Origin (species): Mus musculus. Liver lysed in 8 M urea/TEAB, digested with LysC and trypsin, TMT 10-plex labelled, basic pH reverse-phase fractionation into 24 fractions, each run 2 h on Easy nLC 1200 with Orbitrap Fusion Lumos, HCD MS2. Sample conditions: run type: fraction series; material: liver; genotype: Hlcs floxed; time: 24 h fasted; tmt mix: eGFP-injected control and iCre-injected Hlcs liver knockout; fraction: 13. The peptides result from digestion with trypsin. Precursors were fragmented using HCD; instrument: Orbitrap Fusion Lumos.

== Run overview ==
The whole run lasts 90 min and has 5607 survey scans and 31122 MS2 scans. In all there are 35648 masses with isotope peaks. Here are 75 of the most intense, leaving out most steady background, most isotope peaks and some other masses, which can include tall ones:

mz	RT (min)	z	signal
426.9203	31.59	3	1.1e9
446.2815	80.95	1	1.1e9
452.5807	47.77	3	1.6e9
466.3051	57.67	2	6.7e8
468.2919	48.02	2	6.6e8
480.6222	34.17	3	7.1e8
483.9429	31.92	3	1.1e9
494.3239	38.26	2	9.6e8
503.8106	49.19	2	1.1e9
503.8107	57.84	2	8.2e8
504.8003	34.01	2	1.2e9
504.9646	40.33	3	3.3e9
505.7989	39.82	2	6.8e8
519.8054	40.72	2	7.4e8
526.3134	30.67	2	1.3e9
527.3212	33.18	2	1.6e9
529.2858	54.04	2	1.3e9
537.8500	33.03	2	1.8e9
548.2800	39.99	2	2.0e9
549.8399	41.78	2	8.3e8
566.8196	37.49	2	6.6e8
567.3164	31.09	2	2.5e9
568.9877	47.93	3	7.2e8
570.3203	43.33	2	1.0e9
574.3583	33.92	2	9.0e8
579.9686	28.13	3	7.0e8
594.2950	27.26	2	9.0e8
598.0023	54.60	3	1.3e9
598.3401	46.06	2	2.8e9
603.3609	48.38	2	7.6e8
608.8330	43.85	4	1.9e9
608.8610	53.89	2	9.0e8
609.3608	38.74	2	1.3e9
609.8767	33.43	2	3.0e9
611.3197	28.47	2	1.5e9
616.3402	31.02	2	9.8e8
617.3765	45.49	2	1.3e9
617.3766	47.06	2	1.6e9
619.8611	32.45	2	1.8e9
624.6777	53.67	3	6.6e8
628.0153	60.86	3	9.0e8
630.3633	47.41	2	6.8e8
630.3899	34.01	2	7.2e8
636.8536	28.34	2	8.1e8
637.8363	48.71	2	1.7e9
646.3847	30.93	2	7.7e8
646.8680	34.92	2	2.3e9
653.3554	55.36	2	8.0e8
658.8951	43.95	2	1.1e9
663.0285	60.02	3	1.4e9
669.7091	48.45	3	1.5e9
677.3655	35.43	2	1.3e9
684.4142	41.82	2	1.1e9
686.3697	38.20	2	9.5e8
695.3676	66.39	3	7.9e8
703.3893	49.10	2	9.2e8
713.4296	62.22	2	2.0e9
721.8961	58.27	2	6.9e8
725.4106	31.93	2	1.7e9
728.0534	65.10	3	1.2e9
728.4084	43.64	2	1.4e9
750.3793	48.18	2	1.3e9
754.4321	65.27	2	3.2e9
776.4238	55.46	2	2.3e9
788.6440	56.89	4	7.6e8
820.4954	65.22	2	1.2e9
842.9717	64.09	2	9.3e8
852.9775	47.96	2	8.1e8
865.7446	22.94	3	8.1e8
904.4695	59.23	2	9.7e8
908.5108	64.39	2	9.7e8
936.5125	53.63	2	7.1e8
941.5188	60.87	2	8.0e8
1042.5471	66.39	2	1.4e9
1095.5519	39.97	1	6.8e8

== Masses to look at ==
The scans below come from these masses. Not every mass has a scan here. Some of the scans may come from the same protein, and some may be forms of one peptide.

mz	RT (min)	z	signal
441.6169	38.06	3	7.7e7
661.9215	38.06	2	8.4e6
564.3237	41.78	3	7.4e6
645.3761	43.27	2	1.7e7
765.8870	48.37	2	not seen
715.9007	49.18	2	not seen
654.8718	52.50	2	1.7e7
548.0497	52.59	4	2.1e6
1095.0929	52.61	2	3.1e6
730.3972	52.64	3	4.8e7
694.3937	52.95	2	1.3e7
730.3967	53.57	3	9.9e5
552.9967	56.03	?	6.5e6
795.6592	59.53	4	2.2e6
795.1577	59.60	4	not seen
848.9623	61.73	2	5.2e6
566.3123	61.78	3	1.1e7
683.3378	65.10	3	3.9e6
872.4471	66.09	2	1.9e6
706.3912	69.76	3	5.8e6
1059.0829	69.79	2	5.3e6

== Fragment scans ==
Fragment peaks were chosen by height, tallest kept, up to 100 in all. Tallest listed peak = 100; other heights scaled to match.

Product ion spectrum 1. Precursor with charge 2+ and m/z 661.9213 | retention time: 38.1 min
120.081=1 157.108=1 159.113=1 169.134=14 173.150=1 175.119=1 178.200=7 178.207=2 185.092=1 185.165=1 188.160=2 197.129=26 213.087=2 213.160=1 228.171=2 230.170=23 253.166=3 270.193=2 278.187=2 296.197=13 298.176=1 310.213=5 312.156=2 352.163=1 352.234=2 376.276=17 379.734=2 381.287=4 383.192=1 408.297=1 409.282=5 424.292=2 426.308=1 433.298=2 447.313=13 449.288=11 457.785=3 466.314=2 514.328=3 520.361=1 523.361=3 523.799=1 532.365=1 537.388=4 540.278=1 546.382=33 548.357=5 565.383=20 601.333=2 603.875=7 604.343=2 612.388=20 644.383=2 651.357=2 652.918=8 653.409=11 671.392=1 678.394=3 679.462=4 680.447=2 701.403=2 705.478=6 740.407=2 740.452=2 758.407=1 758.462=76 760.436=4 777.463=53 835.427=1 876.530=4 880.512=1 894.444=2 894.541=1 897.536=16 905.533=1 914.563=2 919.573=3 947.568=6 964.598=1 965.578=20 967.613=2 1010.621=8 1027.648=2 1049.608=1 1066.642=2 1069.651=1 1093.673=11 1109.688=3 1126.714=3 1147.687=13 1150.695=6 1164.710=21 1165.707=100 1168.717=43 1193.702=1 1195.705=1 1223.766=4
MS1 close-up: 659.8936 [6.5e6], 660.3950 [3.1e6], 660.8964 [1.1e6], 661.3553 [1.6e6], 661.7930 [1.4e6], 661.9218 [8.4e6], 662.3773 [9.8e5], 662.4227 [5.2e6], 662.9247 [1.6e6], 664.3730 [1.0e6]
Matches:
1. VPVIRPDVAK(tmt) (prob. 0.99)
Peak identities: y1 at 376.276, y2 at 447.313, y3 at 546.382, y5 at 758.462, y5^2 at 379.734, y6 at 914.563, y6^2 at 457.785, y7 at 1027.648, y7^2 at 514.328, y8 at 1126.714, y9 at 1223.766, y9^2 at 612.388, b2 at 197.129, b3 at 296.197, b4 at 409.282, b5 at 565.383, b7 at 777.463, b8 at 876.530, b9 at 947.568, y4-NH3 at 644.383, y5-H2O at 740.452, y6-NH3 at 897.536, y7-NH3 at 1010.621, y8-NH3 at 1109.688, y9-NH3^2 at 603.875, b3-H2O at 278.187, b5-NH3 at 548.357, b7-NH3 at 760.436, a2 at 169.134, a4 at 381.287, a5 at 537.388, a9 at 919.573, precursor-H2O^2 at 652.918, precursor-NH3^2 at 653.409, internal PD-CO at 185.092, internal VI-CO at 185.165, internal PD at 213.087, internal VI at 213.160, internal IR at 270.193, internal PVI at 310.213, internal PDV at 312.156, internal PDVA at 383.192, internal PVIR at 466.314, internal PVIRPD at 678.394, cleaved tag at 230.170

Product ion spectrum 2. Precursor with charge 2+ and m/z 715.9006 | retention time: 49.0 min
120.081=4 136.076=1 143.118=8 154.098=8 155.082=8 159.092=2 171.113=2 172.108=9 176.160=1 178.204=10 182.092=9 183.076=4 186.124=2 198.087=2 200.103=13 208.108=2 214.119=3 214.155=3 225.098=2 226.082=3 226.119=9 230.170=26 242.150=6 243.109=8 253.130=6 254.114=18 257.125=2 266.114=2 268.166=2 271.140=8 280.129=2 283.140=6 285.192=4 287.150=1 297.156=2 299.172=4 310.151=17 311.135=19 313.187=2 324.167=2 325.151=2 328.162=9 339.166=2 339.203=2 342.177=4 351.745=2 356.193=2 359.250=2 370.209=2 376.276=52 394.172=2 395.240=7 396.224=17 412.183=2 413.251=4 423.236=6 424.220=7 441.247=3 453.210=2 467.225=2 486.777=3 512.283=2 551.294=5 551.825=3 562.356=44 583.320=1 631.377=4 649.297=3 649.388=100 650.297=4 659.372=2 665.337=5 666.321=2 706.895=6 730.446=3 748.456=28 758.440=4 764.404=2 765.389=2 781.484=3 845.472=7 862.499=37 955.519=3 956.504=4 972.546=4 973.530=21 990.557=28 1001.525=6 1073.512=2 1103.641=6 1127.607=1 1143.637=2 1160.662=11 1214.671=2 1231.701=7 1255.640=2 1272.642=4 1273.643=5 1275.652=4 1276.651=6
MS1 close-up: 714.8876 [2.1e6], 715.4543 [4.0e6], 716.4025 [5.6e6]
Matches:
1. QAAGIQNVSWK(tmt) (prob. 0.99)
Peak identities: y1 at 376.276, y2 at 562.356, y3 at 649.388, y4 at 748.456, y5 at 862.499, y6 at 990.557, y7 at 1103.641, y8 at 1160.662, y9 at 1231.701, b2 at 200.103, b3 at 271.140, b4 at 328.162, b5 at 441.247, y1-NH3 at 359.250, y3-H2O at 631.377, y4-H2O at 730.446, y5-NH3 at 845.472, y6-H2O at 972.546, y6-NH3 at 973.530, y6-H2O^2 at 486.777, y8-NH3 at 1143.637, y9-NH3 at 1214.671, b2-H2O at 182.092, b2-NH3 at 183.076, b3-H2O at 253.130, b3-NH3 at 254.114, b4-H2O at 310.151, b4-NH3 at 311.135, b5-H2O at 423.236, b5-NH3 at 424.220, b6-H2O at 551.294, b7-H2O at 665.337, b7-NH3 at 666.321, b8-H2O at 764.404, b8-NH3 at 765.389, a2 at 172.108, a5 at 413.251, precursor-H2O^2 at 706.895, internal GI-CO at 143.118, internal GI at 171.113, internal NV-CO at 186.124, internal NV at 214.119, internal IQ-CO at 214.155, internal IQ at 242.150, internal QN at 243.109, internal GIQ at 299.172, internal AAGI at 313.187, internal QNV at 342.177, internal IQN at 356.193, internal AGIQ at 370.209, imm(W) at 159.092, cleaved tag at 230.170

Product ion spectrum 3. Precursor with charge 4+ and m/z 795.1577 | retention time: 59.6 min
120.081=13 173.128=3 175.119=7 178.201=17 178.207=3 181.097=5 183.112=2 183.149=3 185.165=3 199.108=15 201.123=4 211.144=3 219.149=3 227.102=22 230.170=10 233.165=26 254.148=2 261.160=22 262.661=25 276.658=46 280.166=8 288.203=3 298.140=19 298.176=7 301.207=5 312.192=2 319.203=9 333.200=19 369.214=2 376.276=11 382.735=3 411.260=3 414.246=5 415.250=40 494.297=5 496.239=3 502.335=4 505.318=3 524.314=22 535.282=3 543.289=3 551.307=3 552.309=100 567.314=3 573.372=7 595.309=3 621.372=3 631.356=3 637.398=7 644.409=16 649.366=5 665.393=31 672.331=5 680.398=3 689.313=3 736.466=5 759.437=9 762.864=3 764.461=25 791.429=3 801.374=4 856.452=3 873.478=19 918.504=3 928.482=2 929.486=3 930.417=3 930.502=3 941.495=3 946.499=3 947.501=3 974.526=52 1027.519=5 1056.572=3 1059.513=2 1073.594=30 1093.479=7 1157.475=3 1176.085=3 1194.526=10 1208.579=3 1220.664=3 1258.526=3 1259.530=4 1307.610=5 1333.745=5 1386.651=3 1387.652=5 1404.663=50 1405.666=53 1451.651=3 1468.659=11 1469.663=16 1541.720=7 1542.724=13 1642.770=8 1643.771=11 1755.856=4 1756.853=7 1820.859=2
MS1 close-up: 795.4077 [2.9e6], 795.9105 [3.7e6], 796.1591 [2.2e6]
Matches:
1. (tmt)-ANHLVPEAPTVLTHPLTYEEEEM(ox)VGR (prob. 0.90)
Peak identities: y1 at 175.119, y9 at 1157.475, y10 at 1258.526, y12 at 1468.659, b1 at 301.207, b2 at 415.250, b3 at 552.309, b3^2 at 276.658, b4 at 665.393, b4^2 at 333.200, b5 at 764.461, b5^2 at 382.735, y4-CH4SO at 414.246, y5-CH4SO at 543.289, y6-CH4SO at 672.331, y7-CH4SO at 801.374, y8-CH4SO at 930.417, y9-CH4SO at 1093.479, y10-CH4SO at 1194.526, y11-CH4SO at 1307.610, y12-CH4SO at 1404.663, y13-CH4SO at 1541.720, y14-CH4SO at 1642.770, y15-CH4SO at 1755.856, b3-NH3 at 535.282, a3 at 524.314, a4 at 637.398, a5 at 736.466, internal PTV-H2O at 280.166, internal PEA at 298.140, internal PTV at 298.176, internal PLT at 312.192, internal APTV at 369.214, internal PTVL at 411.260, internal PEAPT at 496.239, internal PEAPTV at 595.309, internal PTVLTH at 649.366, cleaved tag at 230.170, y10 13C at 1259.530, y12-CH4SO 13C at 1405.666, y12 13C at 1469.663, y13-CH4SO 13C at 1542.724, y14-CH4SO 13C at 1643.771, y15-CH4SO 13C at 1756.853

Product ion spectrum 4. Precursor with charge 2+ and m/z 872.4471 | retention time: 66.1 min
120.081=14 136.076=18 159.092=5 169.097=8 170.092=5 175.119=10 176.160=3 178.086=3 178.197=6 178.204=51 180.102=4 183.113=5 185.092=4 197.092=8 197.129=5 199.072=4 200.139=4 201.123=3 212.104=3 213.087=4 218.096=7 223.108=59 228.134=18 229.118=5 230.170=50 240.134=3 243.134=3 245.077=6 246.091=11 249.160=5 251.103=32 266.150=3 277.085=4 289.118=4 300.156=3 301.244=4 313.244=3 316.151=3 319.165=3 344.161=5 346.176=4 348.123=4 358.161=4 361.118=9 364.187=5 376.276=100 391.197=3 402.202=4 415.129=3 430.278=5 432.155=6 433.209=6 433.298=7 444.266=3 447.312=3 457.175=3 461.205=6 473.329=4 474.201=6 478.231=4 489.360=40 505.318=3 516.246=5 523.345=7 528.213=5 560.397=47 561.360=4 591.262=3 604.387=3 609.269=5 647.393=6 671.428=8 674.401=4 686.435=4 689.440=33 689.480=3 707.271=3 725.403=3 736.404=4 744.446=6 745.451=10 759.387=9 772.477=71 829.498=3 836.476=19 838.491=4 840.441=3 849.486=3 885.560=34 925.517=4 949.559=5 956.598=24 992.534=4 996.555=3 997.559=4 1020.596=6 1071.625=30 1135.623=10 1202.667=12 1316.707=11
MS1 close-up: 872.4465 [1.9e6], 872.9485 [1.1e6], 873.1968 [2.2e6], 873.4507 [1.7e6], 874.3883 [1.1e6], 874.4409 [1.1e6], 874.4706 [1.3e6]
Matches:
1. SYLNMDAIM(ox)EAIK(tmt) (prob. 0.99)
Peak identities: y1 at 376.276, y2 at 489.360, y3 at 560.397, y4 at 689.440, y5 at 836.476, y6 at 949.559, y7 at 1020.596, y8 at 1135.623, b2 at 251.103, b3 at 364.187, b4 at 478.231, b5 at 609.269, y4-H2O at 671.428, y5-CH4SO at 772.477, y6-CH4SO at 885.560, y7-CH4SO at 956.598, y8-CH4SO at 1071.625, y9-CH4SO at 1202.667, y10-CH4SO at 1316.707, b3-H2O at 346.176, b4-NH3 at 461.205, b5-H2O at 591.262, b6-NH3 at 707.271, a2 at 223.108, internal DAI at 300.156, internal M(ox)EA at 348.123, internal NMD at 361.118, internal YLN at 391.197, internal NMDA at 432.155, internal LNMD at 474.201, imm(Y) at 136.076, cleaved tag at 230.170

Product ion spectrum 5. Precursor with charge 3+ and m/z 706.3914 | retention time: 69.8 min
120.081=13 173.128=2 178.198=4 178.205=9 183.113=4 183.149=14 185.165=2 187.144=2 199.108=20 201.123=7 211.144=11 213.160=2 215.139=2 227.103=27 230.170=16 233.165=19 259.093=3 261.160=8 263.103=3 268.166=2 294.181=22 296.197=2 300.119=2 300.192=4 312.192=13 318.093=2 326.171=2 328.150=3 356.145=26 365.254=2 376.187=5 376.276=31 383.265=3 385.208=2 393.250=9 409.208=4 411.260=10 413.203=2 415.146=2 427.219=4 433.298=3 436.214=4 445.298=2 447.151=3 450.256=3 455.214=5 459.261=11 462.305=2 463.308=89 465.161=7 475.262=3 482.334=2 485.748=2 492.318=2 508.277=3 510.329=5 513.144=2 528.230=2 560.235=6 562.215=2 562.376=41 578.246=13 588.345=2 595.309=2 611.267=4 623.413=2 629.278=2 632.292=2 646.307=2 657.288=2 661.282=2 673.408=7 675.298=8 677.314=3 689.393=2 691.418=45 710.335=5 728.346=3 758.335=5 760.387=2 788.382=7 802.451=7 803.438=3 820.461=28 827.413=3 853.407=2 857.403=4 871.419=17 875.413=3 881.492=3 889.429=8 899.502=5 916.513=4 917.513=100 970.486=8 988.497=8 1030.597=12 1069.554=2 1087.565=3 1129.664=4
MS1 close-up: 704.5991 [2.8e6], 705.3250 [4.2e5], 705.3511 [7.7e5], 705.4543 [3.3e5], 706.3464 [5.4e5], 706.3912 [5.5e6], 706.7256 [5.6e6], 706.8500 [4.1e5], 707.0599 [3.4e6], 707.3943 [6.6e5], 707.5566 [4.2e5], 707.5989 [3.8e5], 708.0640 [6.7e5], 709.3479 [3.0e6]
Matches:
1. LFDSDPITVVLPEEVSK(tmt) (prob. 0.99)
Peak identities: y1 at 376.276, y2 at 463.308, y3 at 562.376, y4 at 691.418, y5 at 820.461, y6 at 917.513, y6^2 at 459.261, y7 at 1030.597, y8 at 1129.664, b2 at 261.160, b3 at 376.187, b5 at 578.246, b6 at 675.298, b7 at 788.382, b8 at 889.429, b9 at 988.497, b10 at 1087.565, y2-H2O at 445.298, y4-H2O at 673.408, y5-H2O at 802.451, y5-NH3 at 803.438, y6-H2O at 899.502, y6-H2O^2 at 450.256, b5-H2O at 560.235, b6-H2O at 657.288, b8-H2O at 871.419, b9-H2O at 970.486, b10-H2O at 1069.554, a2 at 233.165, a7 at 760.387, internal TV-CO at 173.128, internal TV-H2O at 183.113, internal PI-CO at 183.149, internal VL-CO at 185.165, internal IT-CO at 187.144, internal PE-CO at 199.108, internal TV at 201.123, internal PI at 211.144, internal VL at 213.160, internal IT at 215.139, internal PE at 227.103, internal EE at 259.093, internal FD at 263.103, internal PIT-H2O at 294.181, internal SDP at 300.119, internal TVV at 300.192, internal PIT at 312.192, internal DSD at 318.093, internal DPI at 326.171, internal PEE at 356.145, internal PITV at 411.260, internal SDPI at 413.203, internal DSDP at 415.146, internal DPIT at 427.219, internal PEEV at 455.214, internal FDSD at 465.161, internal PITVV at 510.329, internal PITVVL at 623.413, imm(F) at 120.081, cleaved tag at 230.170

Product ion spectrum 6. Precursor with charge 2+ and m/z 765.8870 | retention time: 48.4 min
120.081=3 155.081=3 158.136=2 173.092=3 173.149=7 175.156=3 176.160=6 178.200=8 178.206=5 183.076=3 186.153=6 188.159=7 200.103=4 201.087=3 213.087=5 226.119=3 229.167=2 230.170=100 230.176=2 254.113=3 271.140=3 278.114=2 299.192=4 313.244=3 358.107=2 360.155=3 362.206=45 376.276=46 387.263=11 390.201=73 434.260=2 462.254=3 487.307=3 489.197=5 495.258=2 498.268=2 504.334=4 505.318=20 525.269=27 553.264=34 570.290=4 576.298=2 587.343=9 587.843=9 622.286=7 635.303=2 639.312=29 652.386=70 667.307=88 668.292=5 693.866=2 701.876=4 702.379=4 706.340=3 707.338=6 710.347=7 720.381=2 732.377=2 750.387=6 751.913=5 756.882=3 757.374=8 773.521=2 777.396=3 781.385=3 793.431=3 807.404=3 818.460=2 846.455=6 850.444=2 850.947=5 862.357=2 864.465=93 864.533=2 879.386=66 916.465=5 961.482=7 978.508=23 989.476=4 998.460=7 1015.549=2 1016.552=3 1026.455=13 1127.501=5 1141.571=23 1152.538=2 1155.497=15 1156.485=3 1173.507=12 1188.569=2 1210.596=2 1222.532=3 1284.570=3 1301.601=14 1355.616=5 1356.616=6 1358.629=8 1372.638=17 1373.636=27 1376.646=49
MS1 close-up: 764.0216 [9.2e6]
Matches:
1. (tmt)-C(cam)YNPDFEK(tmt) (prob. 0.99)
Peak identities: y1 at 376.276, y2 at 505.318, y3 at 652.386, y5 at 864.465, y6 at 978.508, y7 at 1141.571, b1 at 390.201, b2 at 553.264, b3 at 667.307, b5 at 879.386, b6 at 1026.455, b7 at 1155.497, y2-H2O at 487.307, y4-NH3 at 750.387, y5-H2O at 846.455, y6-NH3 at 961.482, b5-NH3 at 862.357, a1 at 362.206, a2 at 525.269, a3 at 639.312, a6 at 998.460, a7 at 1127.501, precursor-H2O^2 at 756.882, precursor-NH3^2 at 757.374, internal PD at 213.087, internal YN at 278.114, internal PDF at 360.155, internal PDFE at 489.197, imm(F) at 120.081, cleaved tag at 230.170

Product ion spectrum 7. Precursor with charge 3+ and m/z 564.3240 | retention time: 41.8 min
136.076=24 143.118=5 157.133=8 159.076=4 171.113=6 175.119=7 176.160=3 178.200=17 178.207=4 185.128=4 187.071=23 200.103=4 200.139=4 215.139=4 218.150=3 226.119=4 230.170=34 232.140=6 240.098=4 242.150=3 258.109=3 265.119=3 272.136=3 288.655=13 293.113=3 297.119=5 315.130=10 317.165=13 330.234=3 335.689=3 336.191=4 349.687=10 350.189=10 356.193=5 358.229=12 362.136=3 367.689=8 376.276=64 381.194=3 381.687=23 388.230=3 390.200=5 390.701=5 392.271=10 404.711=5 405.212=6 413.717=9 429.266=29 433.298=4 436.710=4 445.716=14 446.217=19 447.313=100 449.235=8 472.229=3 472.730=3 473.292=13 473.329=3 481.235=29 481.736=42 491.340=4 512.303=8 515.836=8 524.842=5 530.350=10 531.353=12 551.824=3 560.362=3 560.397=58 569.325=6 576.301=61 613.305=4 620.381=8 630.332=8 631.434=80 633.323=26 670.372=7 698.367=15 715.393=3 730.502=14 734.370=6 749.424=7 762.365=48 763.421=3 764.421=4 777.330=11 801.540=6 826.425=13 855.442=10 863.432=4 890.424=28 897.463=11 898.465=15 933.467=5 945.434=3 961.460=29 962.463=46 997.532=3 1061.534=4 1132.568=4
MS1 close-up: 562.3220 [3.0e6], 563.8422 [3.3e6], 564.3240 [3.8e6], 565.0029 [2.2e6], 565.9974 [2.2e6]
Matches:
1. (tmt)-QAM(ox)GEQAVALAK(tmt) (prob. 0.99)
Peak identities: y1 at 376.276, y2 at 447.313, y3 at 560.397, y4 at 631.434, y5 at 730.502, y6 at 801.540, b1 at 358.229, b2 at 429.266, b3 at 576.301, b4 at 633.323, b5 at 762.365, b6 at 890.424, b7 at 961.460, b3-CH4SO at 512.303, b4-CH4SO at 569.325, b5-CH4SO at 698.367, b6-CH4SO at 826.425, b7-CH4SO at 897.463, a1 at 330.234, a5 at 734.370, a7 at 933.467, internal AV-CO at 143.118, internal AL-CO at 157.133, internal GE-CO at 159.076, internal AV at 171.113, internal AL at 185.128, internal GE at 187.071, internal QA at 200.103, internal EQ-H2O at 240.098, internal AVA at 242.150, internal EQ at 258.109, internal GEQ-H2O at 297.119, internal GEQ at 315.130, cleaved tag at 230.170

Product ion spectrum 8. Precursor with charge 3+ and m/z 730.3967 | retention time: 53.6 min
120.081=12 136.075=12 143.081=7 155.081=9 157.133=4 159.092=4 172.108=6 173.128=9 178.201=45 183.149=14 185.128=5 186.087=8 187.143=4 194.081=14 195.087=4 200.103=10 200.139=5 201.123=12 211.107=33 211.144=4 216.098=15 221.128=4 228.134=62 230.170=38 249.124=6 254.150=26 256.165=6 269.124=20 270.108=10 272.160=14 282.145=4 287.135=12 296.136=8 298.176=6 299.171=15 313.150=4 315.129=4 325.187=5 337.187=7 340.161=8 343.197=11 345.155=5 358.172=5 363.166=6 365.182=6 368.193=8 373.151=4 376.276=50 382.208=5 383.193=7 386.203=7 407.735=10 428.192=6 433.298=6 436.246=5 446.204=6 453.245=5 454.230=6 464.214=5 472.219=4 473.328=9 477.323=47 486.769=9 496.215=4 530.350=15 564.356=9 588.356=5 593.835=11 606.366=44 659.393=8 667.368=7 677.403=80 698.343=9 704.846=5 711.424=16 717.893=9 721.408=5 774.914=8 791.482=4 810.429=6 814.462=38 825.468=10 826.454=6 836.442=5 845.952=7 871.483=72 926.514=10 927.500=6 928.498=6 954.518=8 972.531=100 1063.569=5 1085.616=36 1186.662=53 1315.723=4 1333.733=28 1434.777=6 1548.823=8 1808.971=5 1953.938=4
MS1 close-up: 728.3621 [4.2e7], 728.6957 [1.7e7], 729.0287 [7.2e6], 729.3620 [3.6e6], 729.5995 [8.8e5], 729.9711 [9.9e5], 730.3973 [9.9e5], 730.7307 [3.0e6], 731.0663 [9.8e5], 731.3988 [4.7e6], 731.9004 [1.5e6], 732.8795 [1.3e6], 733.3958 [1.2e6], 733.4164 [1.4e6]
Matches:
1. VQASLAANTFTITGHAETK(tmt) (prob. 0.99)
Peak identities: y1 at 376.276, y2 at 477.323, y3 at 606.366, y4 at 677.403, y5 at 814.462, y5^2 at 407.735, y6 at 871.483, y6^2 at 436.246, y7 at 972.531, y7^2 at 486.769, y8 at 1085.616, y9 at 1186.662, y9^2 at 593.835, y10 at 1333.733, y10^2 at 667.368, y11 at 1434.777, y11^2 at 717.893, y12 at 1548.823, y12^2 at 774.914, y13^2 at 810.429, y14^2 at 845.952, b2 at 228.134, b3 at 299.171, b4 at 386.203, y3-H2O at 588.356, y4-H2O at 659.393, y7-H2O at 954.518, y10-H2O at 1315.723, b2-NH3 at 211.107, b3-NH3 at 282.145, b4-H2O at 368.193, a2 at 200.139, internal AA at 143.081, internal LA-CO at 157.133, internal QA-CO at 172.108, internal SL-CO at 173.128, internal LA at 185.128, internal AN at 186.087, internal GH at 195.087, internal QA at 200.103, internal SL at 201.123, internal NT at 216.098, internal TF-CO at 221.128, internal TF at 249.124, internal ASL-H2O at 254.150, internal LAA at 256.165, internal QAS-H2O at 269.124, internal ASL at 272.160, internal QAS at 287.135, internal TGH at 296.136, internal ASLA at 343.197, internal NTF-H2O at 345.155, internal AANT at 358.172, internal NTF at 363.166, internal NTFT at 464.214, imm(F) at 120.081, cleaved tag at 230.170

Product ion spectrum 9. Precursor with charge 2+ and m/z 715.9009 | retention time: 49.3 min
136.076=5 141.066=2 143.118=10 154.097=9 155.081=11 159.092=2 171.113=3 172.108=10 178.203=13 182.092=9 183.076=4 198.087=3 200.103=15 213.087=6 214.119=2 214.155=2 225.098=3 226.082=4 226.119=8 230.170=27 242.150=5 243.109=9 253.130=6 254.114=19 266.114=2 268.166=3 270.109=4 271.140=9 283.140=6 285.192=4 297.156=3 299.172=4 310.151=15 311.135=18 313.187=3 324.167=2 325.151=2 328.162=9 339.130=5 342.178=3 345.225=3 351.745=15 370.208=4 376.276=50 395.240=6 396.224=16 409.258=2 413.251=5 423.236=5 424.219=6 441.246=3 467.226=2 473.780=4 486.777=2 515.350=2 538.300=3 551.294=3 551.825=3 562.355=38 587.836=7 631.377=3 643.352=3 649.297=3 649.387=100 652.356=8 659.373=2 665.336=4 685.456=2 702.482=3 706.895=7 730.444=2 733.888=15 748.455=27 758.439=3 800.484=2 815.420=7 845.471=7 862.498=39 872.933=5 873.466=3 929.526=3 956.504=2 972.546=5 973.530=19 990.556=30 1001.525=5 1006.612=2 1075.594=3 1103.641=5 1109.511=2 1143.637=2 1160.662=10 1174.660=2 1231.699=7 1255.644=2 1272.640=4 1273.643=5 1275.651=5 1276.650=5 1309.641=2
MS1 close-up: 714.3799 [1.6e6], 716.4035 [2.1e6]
The same precursor as scan 2 and at about the same time. The peaks in common include that scan's y2, y3, y4, y5, y6, y7, y8 and y9.
Matches:
1. QAAGIQNVSWK(tmt) (prob. 0.99)
Peak identities: y1 at 376.276, y2 at 562.355, y3 at 649.387, y4 at 748.455, y5 at 862.498, y6 at 990.556, y7 at 1103.641, y8 at 1160.662, y9 at 1231.699, b2 at 200.103, b3 at 271.140, b4 at 328.162, b5 at 441.246, y3-H2O at 631.377, y4-H2O at 730.444, y5-NH3 at 845.471, y6-H2O at 972.546, y6-NH3 at 973.530, y6-H2O^2 at 486.777, y8-NH3 at 1143.637, y10-NH3^2 at 643.352, b2-H2O at 182.092, b2-NH3 at 183.076, b3-H2O at 253.130, b3-NH3 at 254.114, b4-H2O at 310.151, b4-NH3 at 311.135, b5-H2O at 423.236, b5-NH3 at 424.219, b6-H2O at 551.294, b7-H2O at 665.336, a2 at 172.108, a5 at 413.251, precursor-H2O^2 at 706.895, internal GI-CO at 143.118, internal GI at 171.113, internal NV at 214.119, internal IQ-CO at 214.155, internal IQ at 242.150, internal QN at 243.109, internal GIQ at 299.172, internal AAGI at 313.187, internal QNV at 342.178, internal AGIQ at 370.208, imm(W) at 159.092, cleaved tag at 230.170

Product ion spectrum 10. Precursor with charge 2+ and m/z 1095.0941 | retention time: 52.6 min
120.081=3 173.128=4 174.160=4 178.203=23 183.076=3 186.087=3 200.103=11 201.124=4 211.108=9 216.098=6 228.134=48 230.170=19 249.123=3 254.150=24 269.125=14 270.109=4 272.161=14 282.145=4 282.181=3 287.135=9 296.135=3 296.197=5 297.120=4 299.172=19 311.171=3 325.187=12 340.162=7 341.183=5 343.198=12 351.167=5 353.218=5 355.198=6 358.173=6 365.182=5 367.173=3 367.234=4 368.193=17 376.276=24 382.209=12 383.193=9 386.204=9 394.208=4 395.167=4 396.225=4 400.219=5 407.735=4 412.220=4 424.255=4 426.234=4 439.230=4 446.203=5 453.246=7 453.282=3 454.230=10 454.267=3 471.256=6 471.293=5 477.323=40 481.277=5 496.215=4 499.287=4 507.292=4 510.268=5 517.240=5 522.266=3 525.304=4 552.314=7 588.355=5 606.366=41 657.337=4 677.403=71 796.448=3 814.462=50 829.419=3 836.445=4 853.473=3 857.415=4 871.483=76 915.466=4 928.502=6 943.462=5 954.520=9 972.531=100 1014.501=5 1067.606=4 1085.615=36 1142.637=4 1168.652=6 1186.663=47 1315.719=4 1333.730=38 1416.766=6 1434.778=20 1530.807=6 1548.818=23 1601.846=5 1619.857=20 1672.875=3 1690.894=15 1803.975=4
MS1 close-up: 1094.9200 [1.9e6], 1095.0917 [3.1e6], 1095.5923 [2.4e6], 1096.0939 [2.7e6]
Same neutral mass as scan 8, at another charge. The peaks in common include scan 8's y5, y6, y7, y8, y9, y10, y11 and y12.
Matches:
1. VQASLAANTFTITGHAETK(tmt) (prob. 0.99)
Peak identities: y1 at 376.276, y2 at 477.323, y3 at 606.366, y4 at 677.403, y5 at 814.462, y6 at 871.483, y7 at 972.531, y8 at 1085.615, y9 at 1186.663, y10 at 1333.730, y11 at 1434.778, y12 at 1548.818, y13 at 1619.857, y14 at 1690.894, y15 at 1803.975, b2 at 228.134, b3 at 299.172, b4 at 386.204, b5 at 499.287, y3-H2O at 588.355, y5-H2O at 796.448, y6-H2O at 853.473, y7-H2O at 954.520, y8-H2O at 1067.606, y9-H2O at 1168.652, y10-H2O at 1315.719, y11-H2O at 1416.766, y12-H2O at 1530.807, y13-H2O at 1601.846, y14-H2O at 1672.875, b2-NH3 at 211.108, b3-NH3 at 282.145, b4-H2O at 368.193, b5-H2O at 481.277, b6-H2O at 552.314, a5 at 471.293, internal SL-CO at 173.128, internal AN at 186.087, internal QA at 200.103, internal SL at 201.124, internal NT at 216.098, internal TF at 249.123, internal ASL-H2O at 254.150, internal QAS-H2O at 269.125, internal ASL at 272.161, internal QAS at 287.135, internal TGH at 296.135, internal ASLA at 343.198, internal AANT at 358.173, internal TGHA at 367.173, internal GHAE at 395.167, internal QASL at 400.219, imm(F) at 120.081, cleaved tag at 230.170

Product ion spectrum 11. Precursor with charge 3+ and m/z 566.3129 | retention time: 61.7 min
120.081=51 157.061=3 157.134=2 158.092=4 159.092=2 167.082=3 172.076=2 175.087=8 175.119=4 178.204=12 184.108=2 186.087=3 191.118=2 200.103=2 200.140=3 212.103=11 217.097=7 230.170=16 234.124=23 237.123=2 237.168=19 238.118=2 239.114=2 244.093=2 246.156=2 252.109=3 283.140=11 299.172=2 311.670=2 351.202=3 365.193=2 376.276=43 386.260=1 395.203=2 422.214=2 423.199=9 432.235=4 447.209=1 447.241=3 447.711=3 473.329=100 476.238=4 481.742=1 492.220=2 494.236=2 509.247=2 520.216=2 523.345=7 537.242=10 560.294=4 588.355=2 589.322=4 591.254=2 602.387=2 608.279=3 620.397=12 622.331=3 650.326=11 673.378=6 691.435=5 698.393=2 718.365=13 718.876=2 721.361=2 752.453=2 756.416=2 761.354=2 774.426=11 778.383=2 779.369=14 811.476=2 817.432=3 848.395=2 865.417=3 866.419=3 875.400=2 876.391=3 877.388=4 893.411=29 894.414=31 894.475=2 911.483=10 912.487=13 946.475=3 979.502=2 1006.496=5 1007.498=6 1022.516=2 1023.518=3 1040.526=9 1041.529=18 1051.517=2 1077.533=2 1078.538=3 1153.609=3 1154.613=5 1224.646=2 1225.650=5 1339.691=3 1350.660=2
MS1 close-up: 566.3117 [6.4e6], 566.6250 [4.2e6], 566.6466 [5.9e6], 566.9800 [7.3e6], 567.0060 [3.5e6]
Matches:
1. DGIHNLENIAFPK(tmt) (prob. 0.99)
Peak identities: y1 at 376.276, y2 at 473.329, y2^2 at 237.168, y3 at 620.397, y4 at 691.435, b4 at 423.199, b4^2 at 212.103, b5 at 537.242, b6 at 650.326, b7 at 779.369, b8 at 893.411, b8^2 at 447.209, b9 at 1006.496, b10 at 1077.533, y3-H2O at 602.387, b5-NH3 at 520.216, b7-H2O at 761.354, b8-H2O at 875.400, b8-NH3 at 876.391, a4 at 395.203, a5 at 509.247, a6 at 622.331, a8 at 865.417, internal EN at 244.093, internal HN at 252.109, internal NIA at 299.172, internal IHN at 365.193, internal GIHN at 422.214, internal HNLE at 494.236, imm(F) at 120.081, cleaved tag at 230.170, b8 13C at 894.414, b9 13C at 1007.498

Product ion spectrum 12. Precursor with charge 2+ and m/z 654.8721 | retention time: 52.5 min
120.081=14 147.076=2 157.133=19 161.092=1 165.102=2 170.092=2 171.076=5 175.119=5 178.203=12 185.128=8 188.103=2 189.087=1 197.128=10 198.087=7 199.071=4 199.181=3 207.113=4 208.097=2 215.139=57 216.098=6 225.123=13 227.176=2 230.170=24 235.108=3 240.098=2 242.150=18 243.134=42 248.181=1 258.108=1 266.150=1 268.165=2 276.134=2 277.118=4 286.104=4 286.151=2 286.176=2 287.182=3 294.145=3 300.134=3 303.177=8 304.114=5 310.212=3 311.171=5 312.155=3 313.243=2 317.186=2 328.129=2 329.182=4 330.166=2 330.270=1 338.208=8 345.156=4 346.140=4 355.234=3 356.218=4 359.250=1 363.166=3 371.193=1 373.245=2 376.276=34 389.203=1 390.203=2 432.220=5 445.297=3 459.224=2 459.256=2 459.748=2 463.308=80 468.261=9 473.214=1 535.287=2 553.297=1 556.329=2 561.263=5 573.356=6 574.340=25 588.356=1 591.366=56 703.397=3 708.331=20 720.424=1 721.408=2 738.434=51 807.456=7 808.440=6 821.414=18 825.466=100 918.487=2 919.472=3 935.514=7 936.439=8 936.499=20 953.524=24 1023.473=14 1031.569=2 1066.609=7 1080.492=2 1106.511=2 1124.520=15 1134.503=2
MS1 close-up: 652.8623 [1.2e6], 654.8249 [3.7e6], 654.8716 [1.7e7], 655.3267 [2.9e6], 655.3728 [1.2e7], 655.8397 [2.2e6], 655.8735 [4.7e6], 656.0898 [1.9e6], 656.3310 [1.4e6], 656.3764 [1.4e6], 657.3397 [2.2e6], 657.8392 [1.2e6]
Matches:
1. ELLQSFQSK(tmt) (prob. 0.99)
Peak identities: y1 at 376.276, y2 at 463.308, y3 at 591.366, y4 at 738.434, y5 at 825.466, y6 at 953.524, y7 at 1066.609, b2 at 243.134, b3 at 356.218, y1-NH3 at 359.250, y2-H2O at 445.297, y3-H2O at 573.356, y3-NH3 at 574.340, y4-H2O at 720.424, y4-NH3 at 721.408, y5-H2O at 807.456, y5-NH3 at 808.440, y6-H2O at 935.514, y6-NH3 at 936.499, y6-H2O^2 at 468.261, b2-H2O at 225.123, b3-H2O at 338.208, b5-H2O at 553.297, a2 at 215.139, internal QS-CO at 188.103, internal QS-H2O at 198.087, internal LL-CO at 199.181, internal SF-CO at 207.113, internal QS at 216.098, internal LL at 227.176, internal SF at 235.108, internal LQ at 242.150, internal FQ at 276.134, internal LQS-H2O at 311.171, internal LQS at 329.182, internal QSF-H2O at 345.156, internal LLQ at 355.234, internal QSF at 363.166, imm(F) at 120.081, cleaved tag at 230.170

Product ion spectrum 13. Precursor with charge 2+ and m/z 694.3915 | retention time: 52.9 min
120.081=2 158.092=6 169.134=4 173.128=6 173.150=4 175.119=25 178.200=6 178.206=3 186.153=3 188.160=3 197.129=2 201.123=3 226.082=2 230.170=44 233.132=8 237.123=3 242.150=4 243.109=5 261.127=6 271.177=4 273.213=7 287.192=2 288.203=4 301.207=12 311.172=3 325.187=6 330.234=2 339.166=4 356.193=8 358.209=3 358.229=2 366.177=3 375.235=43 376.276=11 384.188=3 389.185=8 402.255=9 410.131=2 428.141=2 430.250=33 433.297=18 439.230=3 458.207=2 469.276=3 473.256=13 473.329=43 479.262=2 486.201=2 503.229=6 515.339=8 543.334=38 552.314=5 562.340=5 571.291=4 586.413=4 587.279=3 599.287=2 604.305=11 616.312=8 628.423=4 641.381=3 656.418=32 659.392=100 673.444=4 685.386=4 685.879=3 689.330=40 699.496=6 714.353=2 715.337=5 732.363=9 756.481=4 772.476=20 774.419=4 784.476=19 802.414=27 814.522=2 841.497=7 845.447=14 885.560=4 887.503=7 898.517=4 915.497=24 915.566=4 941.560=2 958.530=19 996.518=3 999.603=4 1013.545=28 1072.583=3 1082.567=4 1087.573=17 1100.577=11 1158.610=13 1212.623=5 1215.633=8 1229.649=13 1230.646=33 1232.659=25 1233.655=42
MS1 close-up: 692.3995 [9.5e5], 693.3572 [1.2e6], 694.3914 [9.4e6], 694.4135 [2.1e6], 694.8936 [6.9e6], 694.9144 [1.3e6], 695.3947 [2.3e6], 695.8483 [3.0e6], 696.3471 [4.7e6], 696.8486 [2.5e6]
Matches:
1. (tmt)-AELLQGGDSLR (prob. 0.99)
Peak identities: y1 at 175.119, y2 at 288.203, y3 at 375.235, y6 at 604.305, y7 at 732.363, y8 at 845.447, y9 at 958.530, y10 at 1087.573, b1 at 301.207, b2 at 430.250, b3 at 543.334, b4 at 656.418, b5 at 784.476, b6 at 841.497, b7 at 898.517, b8 at 1013.545, b9 at 1100.577, y1-NH3 at 158.092, y2-NH3 at 271.177, y3-NH3 at 358.209, y6-NH3 at 587.279, y7-H2O at 714.353, y7-NH3 at 715.337, b8-NH3 at 996.518, b9-H2O at 1082.567, a1 at 273.213, a2 at 402.255, a3 at 515.339, a4 at 628.423, a5 at 756.481, a9 at 1072.583, precursor-H2O^2 at 685.386, precursor-NH3^2 at 685.879, internal QGG at 243.109, internal LQGG at 356.193, cleaved tag at 230.170
Apparently also in the isolation window: (tmt)-GADTDLLPK(tmt), 2+, precursor 694.41. Ions: b2 at 358.229, y1 at 376.276, b3 at 473.256, y2 at 473.329, y3 at 586.413, b5 at 689.330, y4 at 699.496, b6 at 802.414, y5 at 814.522, b7 at 915.497, y6 at 915.566

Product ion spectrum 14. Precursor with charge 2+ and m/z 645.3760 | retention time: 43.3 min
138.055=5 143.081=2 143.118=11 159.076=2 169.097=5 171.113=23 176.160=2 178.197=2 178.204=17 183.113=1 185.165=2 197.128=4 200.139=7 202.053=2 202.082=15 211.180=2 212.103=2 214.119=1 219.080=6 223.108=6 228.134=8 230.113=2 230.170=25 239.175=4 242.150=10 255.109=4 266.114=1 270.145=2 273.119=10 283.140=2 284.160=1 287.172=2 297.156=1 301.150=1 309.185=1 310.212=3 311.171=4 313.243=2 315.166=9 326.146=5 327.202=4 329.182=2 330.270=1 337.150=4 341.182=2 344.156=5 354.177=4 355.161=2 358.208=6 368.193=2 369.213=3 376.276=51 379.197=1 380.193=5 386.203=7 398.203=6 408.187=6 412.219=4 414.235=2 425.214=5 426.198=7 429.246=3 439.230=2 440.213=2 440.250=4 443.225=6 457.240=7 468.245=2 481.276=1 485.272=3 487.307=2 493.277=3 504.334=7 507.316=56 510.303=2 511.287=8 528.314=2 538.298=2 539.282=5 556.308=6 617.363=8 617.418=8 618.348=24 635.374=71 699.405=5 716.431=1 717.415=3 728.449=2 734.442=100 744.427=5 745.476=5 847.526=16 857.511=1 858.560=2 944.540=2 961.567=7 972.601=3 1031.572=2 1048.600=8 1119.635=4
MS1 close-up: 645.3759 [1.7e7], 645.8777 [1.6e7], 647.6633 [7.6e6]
Matches:
1. VAASNIVQMK(tmt) (prob. 0.99)
Peak identities: y1 at 376.276, y2 at 507.316, y3 at 635.374, y4 at 734.442, y5 at 847.526, y6 at 961.567, y7 at 1048.600, y8 at 1119.635, b2 at 171.113, b3 at 242.150, b4 at 329.182, b5 at 443.225, b6 at 556.308, y3-H2O at 617.363, y3-NH3 at 618.348, y4-H2O at 716.431, y4-NH3 at 717.415, y6-NH3 at 944.540, y7-NH3 at 1031.572, b4-H2O at 311.171, b5-H2O at 425.214, b5-NH3 at 426.198, b6-H2O at 538.298, b6-NH3 at 539.282, a2 at 143.118, a6 at 528.314, internal AA at 143.081, internal AS at 159.076, internal NI-CO at 200.139, internal SN at 202.082, internal AAS-H2O at 212.103, internal NI at 228.134, internal AAS at 230.113, internal ASN-H2O at 255.109, internal ASN at 273.119, internal SNI-H2O at 297.156, internal SNI at 315.166, internal NIV at 327.202, internal AASN at 344.156, internal ASNI at 386.203, internal SNIV at 414.235, cleaved tag at 230.170

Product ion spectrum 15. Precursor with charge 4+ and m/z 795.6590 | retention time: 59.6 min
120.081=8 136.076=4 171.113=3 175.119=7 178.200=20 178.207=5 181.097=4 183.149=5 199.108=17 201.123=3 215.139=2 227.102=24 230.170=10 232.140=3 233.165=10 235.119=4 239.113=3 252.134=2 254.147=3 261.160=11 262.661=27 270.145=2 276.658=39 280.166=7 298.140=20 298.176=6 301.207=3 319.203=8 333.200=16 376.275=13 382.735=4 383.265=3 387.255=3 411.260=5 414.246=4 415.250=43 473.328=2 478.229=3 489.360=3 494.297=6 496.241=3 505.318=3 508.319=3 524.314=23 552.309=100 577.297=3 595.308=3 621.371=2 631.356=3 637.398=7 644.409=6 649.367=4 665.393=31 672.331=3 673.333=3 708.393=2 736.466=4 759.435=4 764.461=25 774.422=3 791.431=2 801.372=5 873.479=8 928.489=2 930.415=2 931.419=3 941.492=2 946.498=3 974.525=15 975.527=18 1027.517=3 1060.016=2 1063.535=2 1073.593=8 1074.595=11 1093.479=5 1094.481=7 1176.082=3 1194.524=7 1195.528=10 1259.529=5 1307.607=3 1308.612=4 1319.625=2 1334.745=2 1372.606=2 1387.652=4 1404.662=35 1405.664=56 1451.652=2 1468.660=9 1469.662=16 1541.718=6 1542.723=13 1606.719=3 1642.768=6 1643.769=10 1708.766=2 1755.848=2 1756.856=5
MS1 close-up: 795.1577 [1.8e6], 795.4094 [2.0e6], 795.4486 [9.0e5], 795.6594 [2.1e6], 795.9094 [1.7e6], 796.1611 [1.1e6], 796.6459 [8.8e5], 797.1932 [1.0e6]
Matches:
1. (tmt)-ANHLVPEAPTVLTHPLTYEEEEM(ox)VGR as its M+2 isotope (prob. 0.90)
Peak identities: y1 at 175.119, y2 at 232.140, y12 at 1468.660, b1 at 301.207, b2 at 415.250, b3 at 552.309, b3^2 at 276.658, b4 at 665.393, b4^2 at 333.200, b5 at 764.461, b5^2 at 382.735, y4-CH4SO at 414.246, y6-CH4SO at 672.331, y7-CH4SO at 801.372, y8-CH4SO at 930.415, y9-CH4SO at 1093.479, y10-CH4SO at 1194.524, y11-CH4SO at 1307.607, y12-CH4SO at 1404.662, y13-CH4SO at 1541.718, y14-CH4SO at 1642.768, y15-CH4SO at 1755.848, a2 at 387.255, a3 at 524.314, a4 at 637.398, a5 at 736.466, internal APT-H2O at 252.134, internal APT at 270.145, internal PTV-H2O at 280.166, internal PEA at 298.140, internal PTV at 298.176, internal PTVL at 411.260, internal PEAPT at 496.241, internal PEAPTV at 595.308, internal PTVLTH at 649.367, imm(Y) at 136.076, cleaved tag at 230.170, y6-CH4SO 13C at 673.333, y8-CH4SO 13C at 931.419, y9-CH4SO 13C at 1094.481, y10-CH4SO 13C at 1195.528, y11-CH4SO 13C at 1308.612, y12-CH4SO 13C at 1405.664, y12 13C at 1469.662, y13-CH4SO 13C at 1542.723, y14-CH4SO 13C at 1643.769, y15-CH4SO 13C at 1756.856

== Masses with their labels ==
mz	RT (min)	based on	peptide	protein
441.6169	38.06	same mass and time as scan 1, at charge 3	VPVIRPDVAK(tmt)	Pcca
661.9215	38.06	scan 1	VPVIRPDVAK(tmt)	Pcca
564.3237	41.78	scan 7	(tmt)-QAM(ox)GEQAVALAK(tmt)	Pcca
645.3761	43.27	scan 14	VAASNIVQMK(tmt)	Psmb2
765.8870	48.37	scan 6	(tmt)-C(cam)YNPDFEK(tmt)	Gstm1
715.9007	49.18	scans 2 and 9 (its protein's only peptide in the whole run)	QAAGIQNVSWK(tmt)	Coq6 (rests on one peptide)
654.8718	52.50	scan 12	ELLQSFQSK(tmt)	Clu
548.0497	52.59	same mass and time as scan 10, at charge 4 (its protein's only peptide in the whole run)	VQASLAANTFTITGHAETK(tmt)	Btf3 (rests on one peptide)
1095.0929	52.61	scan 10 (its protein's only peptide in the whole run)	VQASLAANTFTITGHAETK(tmt)	Btf3 (rests on one peptide)
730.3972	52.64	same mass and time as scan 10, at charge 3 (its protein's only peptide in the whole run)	VQASLAANTFTITGHAETK(tmt)	Btf3 (rests on one peptide)
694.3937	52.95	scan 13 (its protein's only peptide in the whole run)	(tmt)-AELLQGGDSLR	Bnip1 (rests on one peptide)
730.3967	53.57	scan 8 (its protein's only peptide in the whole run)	VQASLAANTFTITGHAETK(tmt)	Btf3 (rests on one peptide)
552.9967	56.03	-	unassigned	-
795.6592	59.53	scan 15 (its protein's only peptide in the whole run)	(tmt)-ANHLVPEAPTVLTHPLTYEEEEM(ox)VGR as its M+2 isotope	Zbtb7b (rests on one peptide)
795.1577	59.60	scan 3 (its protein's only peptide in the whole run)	(tmt)-ANHLVPEAPTVLTHPLTYEEEEM(ox)VGR	Zbtb7b (rests on one peptide)
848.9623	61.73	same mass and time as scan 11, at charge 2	DGIHNLENIAFPK(tmt)	Psmb2
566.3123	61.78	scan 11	DGIHNLENIAFPK(tmt)	Psmb2
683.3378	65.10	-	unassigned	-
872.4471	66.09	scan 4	SYLNMDAIM(ox)EAIK(tmt)	Pcca
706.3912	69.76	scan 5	LFDSDPITVVLPEEVSK(tmt)	Clu
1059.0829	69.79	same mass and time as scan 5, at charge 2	LFDSDPITVVLPEEVSK(tmt)	Clu

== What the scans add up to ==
- Scans 1, 4 and 7: 3 peptides of Propionyl-CoA carboxylase alpha chain, mitochondrial (Pcca, Q91ZA3). These scans cover residues 116-128, 310-321 and 545-554 of its 724 residues.
- Scans 5 and 12: 2 peptides of Clusterin (Clu, Q06890). These scans cover residues 342-350 and 408-424 of its 448 residues.
- Scans 11 and 14: 2 peptides of Proteasome subunit beta type-2 (Psmb2, Q9R1P3). These scans cover residues 20-29 and 186-198 of its 201 residues.